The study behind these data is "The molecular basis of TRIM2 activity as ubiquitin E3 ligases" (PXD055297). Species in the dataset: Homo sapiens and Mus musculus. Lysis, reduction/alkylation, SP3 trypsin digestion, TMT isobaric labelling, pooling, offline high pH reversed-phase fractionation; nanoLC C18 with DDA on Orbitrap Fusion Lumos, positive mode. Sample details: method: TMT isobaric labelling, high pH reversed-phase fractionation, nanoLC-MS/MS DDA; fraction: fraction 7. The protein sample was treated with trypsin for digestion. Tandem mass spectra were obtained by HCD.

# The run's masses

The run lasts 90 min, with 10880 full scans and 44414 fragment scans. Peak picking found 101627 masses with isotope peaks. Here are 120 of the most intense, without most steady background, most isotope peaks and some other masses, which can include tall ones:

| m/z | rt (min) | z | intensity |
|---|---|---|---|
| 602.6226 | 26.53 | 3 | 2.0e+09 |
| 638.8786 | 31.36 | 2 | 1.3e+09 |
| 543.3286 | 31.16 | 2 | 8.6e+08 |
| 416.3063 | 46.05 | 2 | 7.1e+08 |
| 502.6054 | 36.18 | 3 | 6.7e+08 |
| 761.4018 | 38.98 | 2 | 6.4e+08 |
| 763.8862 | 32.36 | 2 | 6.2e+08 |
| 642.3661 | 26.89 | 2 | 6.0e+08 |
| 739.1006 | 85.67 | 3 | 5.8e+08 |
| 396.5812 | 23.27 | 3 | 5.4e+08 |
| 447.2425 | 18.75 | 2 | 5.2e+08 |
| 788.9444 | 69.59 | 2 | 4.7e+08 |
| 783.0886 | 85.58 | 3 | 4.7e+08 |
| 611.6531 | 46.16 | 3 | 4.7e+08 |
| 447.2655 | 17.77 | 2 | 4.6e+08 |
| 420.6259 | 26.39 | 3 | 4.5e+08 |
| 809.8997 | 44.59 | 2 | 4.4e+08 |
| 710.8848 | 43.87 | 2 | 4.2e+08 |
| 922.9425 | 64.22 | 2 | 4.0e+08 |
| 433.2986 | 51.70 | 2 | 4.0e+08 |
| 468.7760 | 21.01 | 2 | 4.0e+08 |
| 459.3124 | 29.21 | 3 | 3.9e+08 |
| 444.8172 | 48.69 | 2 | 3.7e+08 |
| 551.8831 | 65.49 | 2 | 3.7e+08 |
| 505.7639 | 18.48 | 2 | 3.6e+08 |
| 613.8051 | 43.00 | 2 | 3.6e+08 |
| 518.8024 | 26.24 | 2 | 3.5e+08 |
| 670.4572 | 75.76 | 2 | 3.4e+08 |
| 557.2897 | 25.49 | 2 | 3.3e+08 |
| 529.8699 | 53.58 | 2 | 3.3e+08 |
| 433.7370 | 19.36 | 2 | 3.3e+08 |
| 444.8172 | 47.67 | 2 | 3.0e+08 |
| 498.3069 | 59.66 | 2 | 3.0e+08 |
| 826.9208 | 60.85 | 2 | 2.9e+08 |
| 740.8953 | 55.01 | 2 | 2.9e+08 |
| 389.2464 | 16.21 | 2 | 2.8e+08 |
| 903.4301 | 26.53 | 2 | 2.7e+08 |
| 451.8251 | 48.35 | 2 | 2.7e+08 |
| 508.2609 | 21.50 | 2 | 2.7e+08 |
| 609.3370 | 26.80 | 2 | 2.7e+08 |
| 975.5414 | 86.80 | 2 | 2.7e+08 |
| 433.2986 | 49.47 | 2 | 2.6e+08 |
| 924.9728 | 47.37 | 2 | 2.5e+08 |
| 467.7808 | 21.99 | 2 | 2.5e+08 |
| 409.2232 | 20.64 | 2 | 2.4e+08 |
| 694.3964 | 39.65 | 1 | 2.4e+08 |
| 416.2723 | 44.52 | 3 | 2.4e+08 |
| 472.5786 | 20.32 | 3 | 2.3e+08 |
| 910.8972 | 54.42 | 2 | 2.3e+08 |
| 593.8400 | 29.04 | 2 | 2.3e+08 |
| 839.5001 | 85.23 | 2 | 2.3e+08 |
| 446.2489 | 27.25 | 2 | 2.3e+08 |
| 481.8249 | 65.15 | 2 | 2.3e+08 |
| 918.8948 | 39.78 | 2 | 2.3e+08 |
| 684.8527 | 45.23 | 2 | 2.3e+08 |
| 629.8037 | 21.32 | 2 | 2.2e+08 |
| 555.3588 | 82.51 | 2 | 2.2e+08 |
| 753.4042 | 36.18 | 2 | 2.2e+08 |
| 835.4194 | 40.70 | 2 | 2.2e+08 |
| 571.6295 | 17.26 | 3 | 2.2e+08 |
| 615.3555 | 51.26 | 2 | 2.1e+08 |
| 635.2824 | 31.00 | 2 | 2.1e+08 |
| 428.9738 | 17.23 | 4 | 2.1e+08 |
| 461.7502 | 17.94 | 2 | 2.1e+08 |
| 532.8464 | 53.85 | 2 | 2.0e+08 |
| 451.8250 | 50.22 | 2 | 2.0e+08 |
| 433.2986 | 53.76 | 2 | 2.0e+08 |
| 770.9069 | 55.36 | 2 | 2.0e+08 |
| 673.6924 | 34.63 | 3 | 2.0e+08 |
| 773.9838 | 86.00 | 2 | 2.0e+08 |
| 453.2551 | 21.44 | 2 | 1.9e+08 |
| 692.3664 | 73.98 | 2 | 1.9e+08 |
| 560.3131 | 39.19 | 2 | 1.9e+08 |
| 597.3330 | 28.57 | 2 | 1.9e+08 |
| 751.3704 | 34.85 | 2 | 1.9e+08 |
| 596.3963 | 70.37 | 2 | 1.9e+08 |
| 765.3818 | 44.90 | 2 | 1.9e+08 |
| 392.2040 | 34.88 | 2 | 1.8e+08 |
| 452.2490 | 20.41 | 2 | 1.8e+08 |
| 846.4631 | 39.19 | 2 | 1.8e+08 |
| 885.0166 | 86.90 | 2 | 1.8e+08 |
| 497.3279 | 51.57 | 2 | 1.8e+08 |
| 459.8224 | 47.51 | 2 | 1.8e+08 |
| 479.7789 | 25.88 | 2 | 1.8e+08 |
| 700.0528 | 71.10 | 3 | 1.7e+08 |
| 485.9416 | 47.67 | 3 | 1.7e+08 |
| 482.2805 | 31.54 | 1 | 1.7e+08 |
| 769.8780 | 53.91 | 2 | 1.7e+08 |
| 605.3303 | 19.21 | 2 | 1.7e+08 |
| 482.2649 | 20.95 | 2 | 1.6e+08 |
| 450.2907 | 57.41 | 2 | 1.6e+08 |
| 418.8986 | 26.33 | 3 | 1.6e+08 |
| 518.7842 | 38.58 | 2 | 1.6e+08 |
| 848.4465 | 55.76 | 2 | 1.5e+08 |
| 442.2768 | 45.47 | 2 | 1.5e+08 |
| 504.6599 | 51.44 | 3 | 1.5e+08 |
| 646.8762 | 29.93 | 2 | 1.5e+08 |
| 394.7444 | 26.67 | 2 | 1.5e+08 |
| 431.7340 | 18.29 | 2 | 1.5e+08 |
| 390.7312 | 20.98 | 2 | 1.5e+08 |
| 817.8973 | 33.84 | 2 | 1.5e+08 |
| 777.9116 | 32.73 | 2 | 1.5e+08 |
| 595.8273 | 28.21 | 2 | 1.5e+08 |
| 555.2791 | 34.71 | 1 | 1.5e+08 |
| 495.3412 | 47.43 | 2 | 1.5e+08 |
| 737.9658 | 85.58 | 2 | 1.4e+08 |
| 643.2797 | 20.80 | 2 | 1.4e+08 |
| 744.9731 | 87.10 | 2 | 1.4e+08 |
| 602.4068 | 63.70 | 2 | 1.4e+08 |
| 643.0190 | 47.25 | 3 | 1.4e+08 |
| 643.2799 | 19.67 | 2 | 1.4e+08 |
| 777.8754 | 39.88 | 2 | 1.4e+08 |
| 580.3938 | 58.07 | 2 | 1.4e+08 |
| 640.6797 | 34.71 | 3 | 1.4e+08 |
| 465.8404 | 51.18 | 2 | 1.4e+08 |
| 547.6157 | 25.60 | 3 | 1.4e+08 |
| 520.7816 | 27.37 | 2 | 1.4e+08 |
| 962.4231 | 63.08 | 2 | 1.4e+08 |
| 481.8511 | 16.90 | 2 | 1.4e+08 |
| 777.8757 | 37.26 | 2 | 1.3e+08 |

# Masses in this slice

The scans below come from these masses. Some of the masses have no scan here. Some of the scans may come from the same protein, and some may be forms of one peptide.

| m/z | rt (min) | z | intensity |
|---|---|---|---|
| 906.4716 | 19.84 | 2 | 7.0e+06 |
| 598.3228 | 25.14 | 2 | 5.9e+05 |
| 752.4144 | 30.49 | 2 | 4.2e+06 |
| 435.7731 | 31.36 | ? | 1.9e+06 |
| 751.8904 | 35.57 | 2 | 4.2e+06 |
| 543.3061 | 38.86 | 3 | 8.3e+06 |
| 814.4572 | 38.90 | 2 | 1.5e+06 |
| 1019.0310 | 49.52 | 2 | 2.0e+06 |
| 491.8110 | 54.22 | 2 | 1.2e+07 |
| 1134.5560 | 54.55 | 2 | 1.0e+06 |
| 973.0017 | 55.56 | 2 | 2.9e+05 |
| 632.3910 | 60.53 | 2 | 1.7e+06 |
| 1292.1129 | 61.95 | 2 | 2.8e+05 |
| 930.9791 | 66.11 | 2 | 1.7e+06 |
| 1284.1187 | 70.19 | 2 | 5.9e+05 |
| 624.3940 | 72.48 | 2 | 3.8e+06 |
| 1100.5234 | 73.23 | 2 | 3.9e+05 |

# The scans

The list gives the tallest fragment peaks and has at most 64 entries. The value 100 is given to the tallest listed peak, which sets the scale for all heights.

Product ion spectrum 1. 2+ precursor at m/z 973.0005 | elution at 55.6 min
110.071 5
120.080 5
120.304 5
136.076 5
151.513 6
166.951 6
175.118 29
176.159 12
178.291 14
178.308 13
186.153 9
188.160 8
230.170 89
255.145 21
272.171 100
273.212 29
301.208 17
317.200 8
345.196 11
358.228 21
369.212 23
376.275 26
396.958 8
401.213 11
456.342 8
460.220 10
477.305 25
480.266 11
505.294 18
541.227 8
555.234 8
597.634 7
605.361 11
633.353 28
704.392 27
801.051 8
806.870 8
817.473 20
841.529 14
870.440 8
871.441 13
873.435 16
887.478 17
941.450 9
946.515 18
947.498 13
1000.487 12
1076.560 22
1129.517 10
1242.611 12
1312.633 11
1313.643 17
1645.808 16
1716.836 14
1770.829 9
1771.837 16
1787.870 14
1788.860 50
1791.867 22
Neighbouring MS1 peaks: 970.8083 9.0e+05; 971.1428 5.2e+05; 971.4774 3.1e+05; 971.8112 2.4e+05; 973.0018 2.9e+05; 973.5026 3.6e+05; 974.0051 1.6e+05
First choice: [+229.1629]-AGFQALEEQNQVEPR (confidence 0.99)
Source protein: Golgi integral membrane protein 4 (Golim4, Q8BXA1)
Peak assignments: 175.118: y1 +R; 272.171: y2 +P; 401.213: y3 +E; 870.440: y7; 1312.633: y11; 301.208: b1 +[+229.1629]-A; 358.228: b2 +G; 505.294: b3 +F; 633.353: b4 +Q; 704.392: b5 +A; 817.473: b6 +L; 946.515: b7 +E; 255.145: y2-NH3; 273.212: a1; 477.305: a3; 605.361: a4; 120.080: immonium F; 230.170: tag ion; 1313.643: y11+i

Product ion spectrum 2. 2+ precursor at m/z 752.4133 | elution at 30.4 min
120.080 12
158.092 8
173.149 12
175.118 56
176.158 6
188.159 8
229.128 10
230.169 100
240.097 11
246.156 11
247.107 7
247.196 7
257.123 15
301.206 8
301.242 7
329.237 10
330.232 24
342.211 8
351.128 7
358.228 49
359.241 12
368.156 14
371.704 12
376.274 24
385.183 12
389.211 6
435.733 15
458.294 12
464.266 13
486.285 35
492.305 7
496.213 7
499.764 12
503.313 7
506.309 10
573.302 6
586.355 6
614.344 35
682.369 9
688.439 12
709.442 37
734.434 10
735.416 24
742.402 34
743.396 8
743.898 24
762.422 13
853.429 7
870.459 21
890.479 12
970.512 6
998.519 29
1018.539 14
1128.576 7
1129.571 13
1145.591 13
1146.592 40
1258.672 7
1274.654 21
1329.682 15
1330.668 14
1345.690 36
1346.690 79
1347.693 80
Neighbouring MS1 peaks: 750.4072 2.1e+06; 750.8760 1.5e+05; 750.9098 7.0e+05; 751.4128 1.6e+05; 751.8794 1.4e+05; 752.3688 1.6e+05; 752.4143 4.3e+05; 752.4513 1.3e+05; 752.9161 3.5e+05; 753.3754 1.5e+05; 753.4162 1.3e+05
First choice: [+229.1629]-QQQQQQFLAR (confidence 0.99)
Source protein: Golgi integral membrane protein 4 (Golim4, Q8BXA1)
Peak assignments: 175.118: y1 +R; 246.156: y2 +A; 359.241: y3 +L; 506.309: y4 +F; 762.422: y6 +QQ; 890.479: y7 +Q; 1018.539: y8 +Q; 1146.592: y9 +Q; 358.228: b1 +[+229.1629]-Q; 486.285: b2 +Q; 614.344: b3 +Q; 742.402: b4 +Q; 870.459: b5 +Q; 998.519: b6 +Q; 1145.591: b7 +F; 1258.672: b8 +L; 158.092: y1-NH3; 229.128: y2-NH3; 342.211: y3-NH3; 1129.571: y9-NH3; 853.429: b5-NH3; 330.232: a1; 458.294: a2; 586.355: a3; 743.898: precursor-NH3²⁺; 257.123: int QQ; 385.183: int QQQ; 120.080: immonium F; 230.169: tag ion

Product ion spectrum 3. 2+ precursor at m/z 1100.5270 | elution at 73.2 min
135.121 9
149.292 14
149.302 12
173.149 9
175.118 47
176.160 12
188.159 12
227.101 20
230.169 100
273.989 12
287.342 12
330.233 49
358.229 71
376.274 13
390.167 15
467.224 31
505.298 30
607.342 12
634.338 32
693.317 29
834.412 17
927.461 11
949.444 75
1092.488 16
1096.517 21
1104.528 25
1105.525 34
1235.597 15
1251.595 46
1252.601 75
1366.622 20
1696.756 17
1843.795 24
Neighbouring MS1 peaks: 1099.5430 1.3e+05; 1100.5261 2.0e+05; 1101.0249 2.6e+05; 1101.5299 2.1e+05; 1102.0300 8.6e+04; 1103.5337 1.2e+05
First choice: [+229.1629]-QFEAEDFPSLNPEYER (confidence 0.99)
Source protein: Vasculin (Gpbp1, Q6NXH3)
Peak assignments: 175.118: y1 +R; 467.224: y3 +YE; 693.317: y5 +PE; 1104.528: y9; 1251.595: y10 +F; 1366.622: y11 +D; 358.229: b1 +[+229.1629]-Q; 505.298: b2 +F; 634.338: b3 +E; 834.412: b5 +AE; 949.444: b6 +D; 1096.517: b7 +F; 330.233: a1; 227.101: int PE; 390.167: int PEY; 230.169: tag ion; 1105.525: y9+i

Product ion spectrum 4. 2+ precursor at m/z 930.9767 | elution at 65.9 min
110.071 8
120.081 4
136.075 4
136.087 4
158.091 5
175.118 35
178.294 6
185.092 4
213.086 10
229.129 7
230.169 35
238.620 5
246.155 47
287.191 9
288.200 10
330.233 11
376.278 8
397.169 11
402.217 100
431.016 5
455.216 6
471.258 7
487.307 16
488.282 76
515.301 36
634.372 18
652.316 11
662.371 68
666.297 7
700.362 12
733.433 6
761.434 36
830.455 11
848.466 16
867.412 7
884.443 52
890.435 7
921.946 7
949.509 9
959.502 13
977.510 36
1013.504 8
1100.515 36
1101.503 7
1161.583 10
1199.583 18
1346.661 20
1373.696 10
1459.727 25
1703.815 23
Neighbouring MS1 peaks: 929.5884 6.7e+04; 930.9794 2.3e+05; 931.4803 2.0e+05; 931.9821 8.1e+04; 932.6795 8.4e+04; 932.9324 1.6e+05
First choice: [+229.1629]-GDIFVSEPSPDLEAR (confidence 0.99)
Source protein: Tectonin beta-propeller repeat-containing protein 1 (Tecpr1, Q80VP0)
Peak assignments: 175.118: y1 +R; 246.155: y2 +A; 488.282: y4 +LE; 700.362: y6 +PD; 884.443: y8 +PS; 1013.504: y9 +E; 1100.515: y10 +S; 1199.583: y11 +V; 1346.661: y12 +F; 1459.727: y13 +I; 287.191: b1 +[+229.1629]-G; 402.217: b2 +D; 515.301: b3 +I; 662.371: b4 +F; 761.434: b5 +V; 848.466: b6 +S; 977.510: b7 +E; 1161.583: b9 +PS; 1373.696: b11 +PD; 158.091: y1-NH3; 229.129: y2-NH3; 471.258: y4-NH3; 867.412: y8-NH3; 830.455: b6-H2O; 959.502: b7-H2O; 487.307: a3; 634.372: a4; 185.092: int PS; 213.086: int PD; 397.169: int PSPD; 120.081: immonium F; 230.169: tag ion

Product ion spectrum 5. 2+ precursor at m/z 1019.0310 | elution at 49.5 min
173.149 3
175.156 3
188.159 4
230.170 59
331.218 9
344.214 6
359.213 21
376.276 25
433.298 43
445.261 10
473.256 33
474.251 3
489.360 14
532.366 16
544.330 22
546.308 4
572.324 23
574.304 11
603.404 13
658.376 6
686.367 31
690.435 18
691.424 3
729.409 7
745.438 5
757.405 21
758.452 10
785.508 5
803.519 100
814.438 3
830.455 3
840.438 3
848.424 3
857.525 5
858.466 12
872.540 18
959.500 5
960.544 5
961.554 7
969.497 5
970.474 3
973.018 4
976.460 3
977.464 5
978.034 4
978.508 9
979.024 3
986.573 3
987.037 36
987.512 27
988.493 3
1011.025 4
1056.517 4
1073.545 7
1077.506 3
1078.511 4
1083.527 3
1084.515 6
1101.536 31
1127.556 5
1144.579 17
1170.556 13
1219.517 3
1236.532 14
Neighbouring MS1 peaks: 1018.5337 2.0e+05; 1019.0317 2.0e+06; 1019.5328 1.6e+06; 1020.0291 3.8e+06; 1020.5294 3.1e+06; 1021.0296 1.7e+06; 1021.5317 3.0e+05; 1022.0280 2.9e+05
First choice: [+229.1629]-NTELC[+57.0215]ETPATSDIK[+229.1629] (confidence 0.90)
Source protein: UBX domain-containing protein 4 (Ubxn4, Q8VCH8)
Peak assignments: 376.276: y1 +K[+229.1629]; 489.360: y2 +I; 691.424: y4 +SD; 344.214: b1 +[+229.1629]-N; 445.261: b2 +T; 574.304: b3 +E; 976.460: b6 +LC[+57.0215]E; 1077.506: b7 +T; 546.308: a3; 230.170: tag ion

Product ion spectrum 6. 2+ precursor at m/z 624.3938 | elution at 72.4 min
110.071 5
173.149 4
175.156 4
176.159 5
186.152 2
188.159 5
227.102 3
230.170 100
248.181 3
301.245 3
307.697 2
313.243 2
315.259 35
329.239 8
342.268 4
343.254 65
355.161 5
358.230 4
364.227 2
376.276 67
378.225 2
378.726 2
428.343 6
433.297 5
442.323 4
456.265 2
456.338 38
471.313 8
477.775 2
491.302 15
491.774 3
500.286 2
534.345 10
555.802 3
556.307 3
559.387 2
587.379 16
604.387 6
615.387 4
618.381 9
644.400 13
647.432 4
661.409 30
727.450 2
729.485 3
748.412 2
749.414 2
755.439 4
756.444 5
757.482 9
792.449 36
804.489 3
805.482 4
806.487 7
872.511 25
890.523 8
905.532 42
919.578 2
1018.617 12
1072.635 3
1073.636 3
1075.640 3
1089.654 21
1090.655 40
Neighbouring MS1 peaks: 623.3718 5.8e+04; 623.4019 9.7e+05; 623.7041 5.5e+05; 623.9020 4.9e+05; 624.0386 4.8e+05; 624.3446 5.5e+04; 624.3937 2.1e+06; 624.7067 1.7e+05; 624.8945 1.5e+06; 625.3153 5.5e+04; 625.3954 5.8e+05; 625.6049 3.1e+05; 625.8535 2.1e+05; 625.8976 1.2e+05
First choice: [+229.1629]-IIMGLDK[+229.1629] (confidence 0.99)
Source protein: Nuclear cap-binding protein subunit 2 (Ncbp2, Q9CQ49)
Peak assignments: 376.276: y1 +K[+229.1629]; 491.302: y2 +D; 604.387: y3 +L; 661.409: y4 +G; 792.449: y5 +M; 905.532: y6 +I; 343.254: b1 +[+229.1629]-I; 456.338: b2 +I; 587.379: b3 +M; 644.400: b4 +G; 757.482: b5 +L; 872.511: b6 +D; 315.259: a1; 428.343: a2; 559.387: a3; 729.485: a5; 615.387: precursor-H2O²⁺; 230.170: tag ion
Likely also present: [+229.1629]-QLFHPEQLITGK[+229.1629] (3+), giving 433.297: y2; 471.313: b2; 534.345: y3; 618.381: b3; 647.432: y4; 755.439: b4

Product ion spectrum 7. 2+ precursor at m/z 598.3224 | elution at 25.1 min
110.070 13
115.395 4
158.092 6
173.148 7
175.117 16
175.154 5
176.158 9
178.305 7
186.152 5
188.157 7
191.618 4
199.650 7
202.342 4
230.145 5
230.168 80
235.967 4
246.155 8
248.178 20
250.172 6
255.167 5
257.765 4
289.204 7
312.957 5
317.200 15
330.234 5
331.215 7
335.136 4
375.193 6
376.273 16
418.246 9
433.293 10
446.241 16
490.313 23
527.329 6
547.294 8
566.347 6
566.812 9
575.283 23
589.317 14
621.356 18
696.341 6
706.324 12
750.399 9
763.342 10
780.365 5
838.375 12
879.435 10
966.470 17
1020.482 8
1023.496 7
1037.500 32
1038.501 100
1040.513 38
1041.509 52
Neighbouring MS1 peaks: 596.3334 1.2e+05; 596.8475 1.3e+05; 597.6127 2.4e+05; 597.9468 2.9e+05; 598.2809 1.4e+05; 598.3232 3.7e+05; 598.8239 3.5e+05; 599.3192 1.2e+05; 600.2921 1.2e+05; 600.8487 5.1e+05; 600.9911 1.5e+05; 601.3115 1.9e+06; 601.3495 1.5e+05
First choice: [+229.1629]-SEEMGGK[+229.1629] (confidence 0.99)
Source protein: Microtubule-associated protein 2 (Map2, P20357)
Peak assignments: 376.273: y1 +K[+229.1629]; 433.293: y2 +G; 490.313: y3 +G; 621.356: y4 +M; 750.399: y5 +E; 879.435: y6 +E; 317.200: b1 +[+229.1629]-S; 446.241: b2 +E; 575.283: b3 +E; 706.324: b4 +M; 763.342: b5 +G; 289.204: a1; 418.246: a2; 547.294: a3; 589.317: precursor-H2O²⁺; 230.168: tag ion

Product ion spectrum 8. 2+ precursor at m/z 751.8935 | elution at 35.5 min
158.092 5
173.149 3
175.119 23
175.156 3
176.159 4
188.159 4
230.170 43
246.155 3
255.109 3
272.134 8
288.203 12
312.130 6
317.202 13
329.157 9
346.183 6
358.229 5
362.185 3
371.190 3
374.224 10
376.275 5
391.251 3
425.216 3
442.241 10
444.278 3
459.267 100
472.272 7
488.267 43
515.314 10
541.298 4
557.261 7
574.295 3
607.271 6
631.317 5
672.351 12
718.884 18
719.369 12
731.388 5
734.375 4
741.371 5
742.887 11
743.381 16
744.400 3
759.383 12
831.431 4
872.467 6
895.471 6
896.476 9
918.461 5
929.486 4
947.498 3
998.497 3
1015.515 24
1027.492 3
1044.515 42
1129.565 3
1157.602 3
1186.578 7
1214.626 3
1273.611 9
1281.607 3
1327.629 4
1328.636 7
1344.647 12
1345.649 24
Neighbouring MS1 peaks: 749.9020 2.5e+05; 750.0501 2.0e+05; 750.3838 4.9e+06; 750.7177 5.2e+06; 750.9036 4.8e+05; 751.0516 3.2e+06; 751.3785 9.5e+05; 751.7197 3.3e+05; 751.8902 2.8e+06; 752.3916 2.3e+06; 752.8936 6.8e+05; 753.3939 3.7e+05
First choice: [+229.1629]-SGNPSSLGDIGNR (confidence 0.99)
Source protein: Voltage-dependent L-type calcium channel subunit beta-3 (Cacnb3, P54285)
Peak assignments: 175.119: y1 +R; 346.183: y3 +GN; 459.267: y4 +I; 574.295: y5 +D; 631.317: y6 +G; 744.400: y7 +L; 831.431: y8 +S; 918.461: y9 +S; 1015.515: y10 +P; 1129.565: y11 +N; 1186.578: y12 +G; 317.202: b1 +[+229.1629]-S; 374.224: b2 +G; 488.267: b3 +N; 672.351: b5 +PS; 759.383: b6 +S; 872.467: b7 +L; 929.486: b8 +G; 1044.515: b9 +D; 1157.602: b10 +I; 1214.626: b11 +G; 158.092: y1-NH3; 272.134: y2-NH3; 329.157: y3-NH3; 442.241: y4-NH3; 998.497: y10-NH3; 741.371: b6-H2O; 1027.492: b9-NH3; 731.388: a6; 742.887: precursor-H2O²⁺; 743.381: precursor-NH3²⁺; 557.261: int PSSLGD; 230.170: tag ion

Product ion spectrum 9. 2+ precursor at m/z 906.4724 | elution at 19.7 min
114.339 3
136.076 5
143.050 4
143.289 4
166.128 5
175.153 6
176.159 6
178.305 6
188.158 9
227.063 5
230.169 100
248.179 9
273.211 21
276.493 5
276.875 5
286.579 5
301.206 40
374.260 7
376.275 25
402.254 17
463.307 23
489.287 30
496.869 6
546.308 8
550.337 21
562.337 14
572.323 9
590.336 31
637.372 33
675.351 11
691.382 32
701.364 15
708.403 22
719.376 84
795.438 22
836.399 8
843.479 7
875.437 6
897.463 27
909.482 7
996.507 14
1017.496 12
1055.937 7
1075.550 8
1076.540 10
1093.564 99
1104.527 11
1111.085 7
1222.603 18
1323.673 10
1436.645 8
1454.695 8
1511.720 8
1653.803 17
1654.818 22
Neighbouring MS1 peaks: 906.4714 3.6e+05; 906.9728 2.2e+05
First choice: [+229.1629]-ATSTEPSNSASSSK[+229.1629] (confidence 0.99)
Source protein: UBX domain-containing protein 4 (Ubxn4, Q8VCH8)
Peak assignments: 376.275: y1 +K[+229.1629]; 463.307: y2 +S; 550.337: y3 +S; 637.372: y4 +S; 708.403: y5 +A; 795.438: y6 +S; 909.482: y7 +N; 996.507: y8 +S; 1093.564: y9 +P; 1222.603: y10 +E; 1323.673: y11 +T; 1511.720: y13 +TS; 301.206: b1 +[+229.1629]-A; 402.254: b2 +T; 489.287: b3 +S; 590.336: b4 +T; 719.376: b5 +E; 1017.496: b8 +PSN; 1104.527: b9 +S; 1436.645: b13; 691.382: y5-NH3; 1075.550: y9-H2O; 1076.540: y9-NH3; 572.323: b4-H2O; 701.364: b5-H2O; 273.211: a1; 374.260: a2; 562.337: a4; 897.463: precursor-H2O²⁺; 230.169: tag ion

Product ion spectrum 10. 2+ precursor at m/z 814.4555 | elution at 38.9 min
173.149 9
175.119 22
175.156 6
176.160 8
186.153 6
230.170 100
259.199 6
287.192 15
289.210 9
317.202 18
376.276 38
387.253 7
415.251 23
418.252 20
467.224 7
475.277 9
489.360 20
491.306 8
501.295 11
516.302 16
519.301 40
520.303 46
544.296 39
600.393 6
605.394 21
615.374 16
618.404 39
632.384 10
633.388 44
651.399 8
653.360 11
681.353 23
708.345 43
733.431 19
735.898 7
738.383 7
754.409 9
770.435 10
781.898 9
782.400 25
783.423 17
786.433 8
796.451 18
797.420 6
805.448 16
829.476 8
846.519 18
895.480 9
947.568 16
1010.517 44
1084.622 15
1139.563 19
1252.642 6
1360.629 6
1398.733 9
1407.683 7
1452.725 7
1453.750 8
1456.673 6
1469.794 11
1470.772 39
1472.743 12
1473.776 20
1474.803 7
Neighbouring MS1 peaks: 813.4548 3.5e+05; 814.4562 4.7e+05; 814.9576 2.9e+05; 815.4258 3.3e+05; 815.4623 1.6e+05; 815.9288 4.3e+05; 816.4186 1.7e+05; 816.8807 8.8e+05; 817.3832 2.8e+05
First choice: [+229.1629]-GQEHTIDELK[+229.1629] (confidence 0.99)
Source protein: Microtubule-associated protein 2 (Map2, P20357)
Peak assignments: 376.276: y1 +K[+229.1629]; 489.360: y2 +L; 618.404: y3 +E; 733.431: y4 +D; 846.519: y5 +I; 947.568: y6 +T; 1084.622: y7 +H; 287.192: b1 +[+229.1629]-G; 415.251: b2 +Q; 544.296: b3 +E; 681.353: b4 +H; 782.400: b5 +T; 895.480: b6 +I; 1010.517: b7 +D; 1139.563: b8 +E; 1252.642: b9 +L; 600.393: y3-H2O; 259.199: a1; 387.253: a2; 516.302: a3; 653.360: a4; 754.409: a5; 805.448: precursor-H2O²⁺; 467.224: int HTID; 230.170: tag ion

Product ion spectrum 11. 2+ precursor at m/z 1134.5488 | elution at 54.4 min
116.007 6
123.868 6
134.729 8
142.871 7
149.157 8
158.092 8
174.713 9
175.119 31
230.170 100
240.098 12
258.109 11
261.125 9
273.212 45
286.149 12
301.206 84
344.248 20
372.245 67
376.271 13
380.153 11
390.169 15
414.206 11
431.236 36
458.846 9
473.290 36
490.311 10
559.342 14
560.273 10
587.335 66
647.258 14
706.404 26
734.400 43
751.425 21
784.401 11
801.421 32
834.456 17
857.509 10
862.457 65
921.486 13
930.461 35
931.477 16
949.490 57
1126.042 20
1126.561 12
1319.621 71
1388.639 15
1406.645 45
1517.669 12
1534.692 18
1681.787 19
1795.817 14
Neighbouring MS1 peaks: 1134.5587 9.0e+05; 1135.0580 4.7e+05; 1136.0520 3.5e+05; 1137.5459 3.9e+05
First choice: [+229.1629]-AATNFQSPYEEQLEQQR (confidence 0.90)
Source protein: Golgi integral membrane protein 4 (Golim4, Q8BXA1)
Peak assignments: 175.119: y1 +R; 431.236: y3 +QQ; 560.273: y4 +E; 801.421: y6 +QL; 930.461: y7 +E; 1319.621: y10 +PYE; 1406.645: y11 +S; 1534.692: y12 +Q; 1681.787: y13 +F; 1795.817: y14 +N; 301.206: b1 +[+229.1629]-A; 372.245: b2 +A; 473.290: b3 +T; 587.335: b4 +N; 734.400: b5 +F; 862.457: b6 +Q; 949.490: b7 +S; 158.092: y1-NH3; 286.149: y2-NH3; 414.206: y3-NH3; 784.401: y6-NH3; 1388.639: y11-H2O; 1517.669: y12-NH3; 931.477: b7-H2O; 273.212: a1; 344.248: a2; 559.342: a4; 706.404: a5; 1126.042: precursor-NH3²⁺; 240.098: int EQ-H2O; 258.109: int EQ; 261.125: int PY; 230.170: tag ion

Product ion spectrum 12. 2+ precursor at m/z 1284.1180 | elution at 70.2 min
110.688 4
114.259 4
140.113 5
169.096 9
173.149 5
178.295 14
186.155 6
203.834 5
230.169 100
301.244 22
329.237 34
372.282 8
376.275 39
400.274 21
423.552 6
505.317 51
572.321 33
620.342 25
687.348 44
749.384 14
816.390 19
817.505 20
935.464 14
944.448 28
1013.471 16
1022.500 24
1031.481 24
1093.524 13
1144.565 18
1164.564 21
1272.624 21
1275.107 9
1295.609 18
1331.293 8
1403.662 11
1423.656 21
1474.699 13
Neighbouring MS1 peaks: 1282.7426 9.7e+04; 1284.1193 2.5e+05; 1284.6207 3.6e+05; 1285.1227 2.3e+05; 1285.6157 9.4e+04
First choice: [+229.1629]-VAGDDEQSIQMAASWEDEK[+229.1629] (confidence 0.99)
Source protein: UBX domain-containing protein 4 (Ubxn4, Q8VCH8)
Peak assignments: 376.275: y1 +K[+229.1629]; 505.317: y2 +E; 620.342: y3 +D; 749.384: y4 +E; 935.464: y5 +W; 1022.500: y6 +S; 1093.524: y7 +A; 1164.564: y8 +A; 1295.609: y9 +M; 1423.656: y10 +Q; 329.237: b1 +[+229.1629]-V; 400.274: b2 +A; 572.321: b4 +GD; 687.348: b5 +D; 816.390: b6 +E; 944.448: b7 +Q; 1031.481: b8 +S; 1144.565: b9 +I; 1272.624: b10 +Q; 1403.662: b11 +M; 1474.699: b12 +A; 1013.471: b8-H2O; 301.244: a1; 372.282: a2; 1275.107: precursor-H2O²⁺; 230.169: tag ion

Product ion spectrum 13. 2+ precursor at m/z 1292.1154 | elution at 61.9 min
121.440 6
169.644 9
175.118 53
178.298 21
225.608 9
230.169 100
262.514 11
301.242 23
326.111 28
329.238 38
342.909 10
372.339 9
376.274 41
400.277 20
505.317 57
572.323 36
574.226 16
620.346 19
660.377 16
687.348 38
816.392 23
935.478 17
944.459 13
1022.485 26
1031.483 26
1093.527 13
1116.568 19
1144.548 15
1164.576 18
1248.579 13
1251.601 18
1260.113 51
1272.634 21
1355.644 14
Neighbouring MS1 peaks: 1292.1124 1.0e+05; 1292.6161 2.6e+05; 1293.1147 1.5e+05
Relative to scan 12, the neutral mass is about 15.99 Da heavier. Recurring here: scan 12's b10, y1, y2, y3, y5, y6, y7 and y8.
First choice: [+229.1629]-VAGDDEQSIQM[+15.9949]AASWEDEK[+229.1629] (confidence 0.99)
Source protein: UBX domain-containing protein 4 (Ubxn4, Q8VCH8)
Peak assignments: 376.274: y1 +K[+229.1629]; 505.317: y2 +E; 620.346: y3 +D; 935.478: y5 +WE; 1022.485: y6 +S; 1093.527: y7 +A; 1164.576: y8 +A; 329.238: b1 +[+229.1629]-V; 400.277: b2 +A; 572.323: b4 +GD; 687.348: b5 +D; 816.392: b6 +E; 944.459: b7 +Q; 1031.483: b8 +S; 1144.548: b9 +I; 1272.634: b10 +Q; 301.242: a1; 1116.568: a9; 1260.113: precursor-CH4SO²⁺; 230.169: tag ion

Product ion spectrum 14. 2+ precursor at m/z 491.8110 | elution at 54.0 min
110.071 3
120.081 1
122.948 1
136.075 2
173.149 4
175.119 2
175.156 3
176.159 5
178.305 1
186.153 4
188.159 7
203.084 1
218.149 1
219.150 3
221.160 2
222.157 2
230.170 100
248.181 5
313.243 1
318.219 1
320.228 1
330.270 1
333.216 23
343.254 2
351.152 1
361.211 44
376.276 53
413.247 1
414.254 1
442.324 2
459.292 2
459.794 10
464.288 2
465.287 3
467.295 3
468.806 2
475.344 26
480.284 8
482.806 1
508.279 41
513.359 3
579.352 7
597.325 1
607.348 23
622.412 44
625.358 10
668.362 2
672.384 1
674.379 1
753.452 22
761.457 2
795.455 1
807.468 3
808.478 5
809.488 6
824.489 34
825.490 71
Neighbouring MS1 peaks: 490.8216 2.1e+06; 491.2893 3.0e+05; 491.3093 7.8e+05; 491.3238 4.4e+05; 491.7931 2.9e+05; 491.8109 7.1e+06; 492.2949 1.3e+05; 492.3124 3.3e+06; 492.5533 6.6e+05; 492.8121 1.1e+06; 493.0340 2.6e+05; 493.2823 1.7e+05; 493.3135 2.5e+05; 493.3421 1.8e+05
First choice: unidentified

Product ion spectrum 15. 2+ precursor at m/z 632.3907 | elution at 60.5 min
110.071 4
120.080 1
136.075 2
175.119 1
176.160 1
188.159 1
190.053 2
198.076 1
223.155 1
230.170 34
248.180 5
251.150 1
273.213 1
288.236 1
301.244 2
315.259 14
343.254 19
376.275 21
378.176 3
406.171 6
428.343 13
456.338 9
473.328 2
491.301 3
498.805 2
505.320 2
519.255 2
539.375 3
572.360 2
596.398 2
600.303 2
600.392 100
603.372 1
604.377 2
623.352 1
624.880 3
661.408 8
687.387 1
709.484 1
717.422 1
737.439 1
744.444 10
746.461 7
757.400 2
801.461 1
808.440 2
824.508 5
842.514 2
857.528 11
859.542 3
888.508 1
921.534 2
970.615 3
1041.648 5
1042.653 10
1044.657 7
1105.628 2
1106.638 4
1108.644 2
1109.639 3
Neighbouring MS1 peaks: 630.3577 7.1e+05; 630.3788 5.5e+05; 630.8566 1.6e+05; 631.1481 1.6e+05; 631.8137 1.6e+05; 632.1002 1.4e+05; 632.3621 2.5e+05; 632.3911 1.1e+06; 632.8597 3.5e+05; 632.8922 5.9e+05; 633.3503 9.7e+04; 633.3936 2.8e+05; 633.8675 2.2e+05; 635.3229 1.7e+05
Compared with scan 6, this peptide measures about 15.99 Da heavier. Recurring here: that scan's b1, b2, y1, y2 and y4. Shifted by that mass: scan 6's b3 to 603.372, b6 to 888.508, y5 to 808.440, y6 to 921.534.
First choice: [+229.1629]-IIM[+15.9949]GLDK[+229.1629] (confidence 0.99)
Source protein: Nuclear cap-binding protein subunit 2 (Ncbp2, Q9CQ49)
Peak assignments: 376.275: y1 +K[+229.1629]; 491.301: y2 +D; 661.408: y4 +GL; 808.440: y5 +M[+15.9949]; 921.534: y6 +I; 343.254: b1 +[+229.1629]-I; 456.338: b2 +I; 603.372: b3 +M[+15.9949]; 888.508: b6 +GLD; 744.444: y5-CH4SO; 857.528: y6-CH4SO; 539.375: b3-CH4SO; 596.398: b4-CH4SO; 709.484: b5-CH4SO; 824.508: b6-CH4SO; 315.259: a1; 428.343: a2; 600.392: precursor-CH4SO²⁺; 230.170: tag ion

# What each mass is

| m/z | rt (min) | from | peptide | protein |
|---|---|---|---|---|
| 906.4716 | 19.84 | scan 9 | [+229.1629]-ATSTEPSNSASSSK[+229.1629] | Ubxn4 |
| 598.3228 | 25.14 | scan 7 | [+229.1629]-SEEMGGK[+229.1629] | Map2 |
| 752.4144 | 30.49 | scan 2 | [+229.1629]-QQQQQQFLAR | Golim4 |
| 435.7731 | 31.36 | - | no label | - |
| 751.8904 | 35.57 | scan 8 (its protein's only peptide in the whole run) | [+229.1629]-SGNPSSLGDIGNR | Cacnb3 (rests on one peptide) |
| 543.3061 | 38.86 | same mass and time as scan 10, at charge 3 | [+229.1629]-GQEHTIDELK[+229.1629] | Map2 |
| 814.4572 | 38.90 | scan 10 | [+229.1629]-GQEHTIDELK[+229.1629] | Map2 |
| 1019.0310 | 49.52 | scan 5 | [+229.1629]-NTELC[+57.0215]ETPATSDIK[+229.1629] | Ubxn4 |
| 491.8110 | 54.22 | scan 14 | no label | - |
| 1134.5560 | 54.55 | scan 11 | [+229.1629]-AATNFQSPYEEQLEQQR | Golim4 |
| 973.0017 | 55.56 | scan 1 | [+229.1629]-AGFQALEEQNQVEPR | Golim4 |
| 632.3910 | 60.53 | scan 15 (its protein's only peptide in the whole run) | [+229.1629]-IIM[+15.9949]GLDK[+229.1629] | Ncbp2 (rests on one peptide) |
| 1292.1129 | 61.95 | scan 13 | [+229.1629]-VAGDDEQSIQM[+15.9949]AASWEDEK[+229.1629] | Ubxn4 |
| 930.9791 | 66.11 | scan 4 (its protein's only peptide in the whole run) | [+229.1629]-GDIFVSEPSPDLEAR | Tecpr1 (rests on one peptide) |
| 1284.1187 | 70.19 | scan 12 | [+229.1629]-VAGDDEQSIQMAASWEDEK[+229.1629] | Ubxn4 |
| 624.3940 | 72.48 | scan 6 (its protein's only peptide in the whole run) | [+229.1629]-IIMGLDK[+229.1629] | Ncbp2 (rests on one peptide) |
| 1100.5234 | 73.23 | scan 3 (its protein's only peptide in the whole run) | [+229.1629]-QFEAEDFPSLNPEYER | Gpbp1 (rests on one peptide) |

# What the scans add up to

- Scans 1, 2 and 11: 3 peptides of Golgi integral membrane protein 4 (Golim4, Q8BXA1). These scans cover residues 278-292, 362-378 and 409-418 of its 655 residues.
- Scans 5, 9, 12 and 13: 3 peptides of UBX domain-containing protein 4 (Ubxn4, Q8VCH8). These scans cover residues 26-44, 150-163 and 444-457 of its 506 residues.
- Scans 7 and 10: 2 peptides of Microtubule-associated protein 2 (Map2, P20357). These scans cover residues 484-493 and 982-988 of its 1828 residues.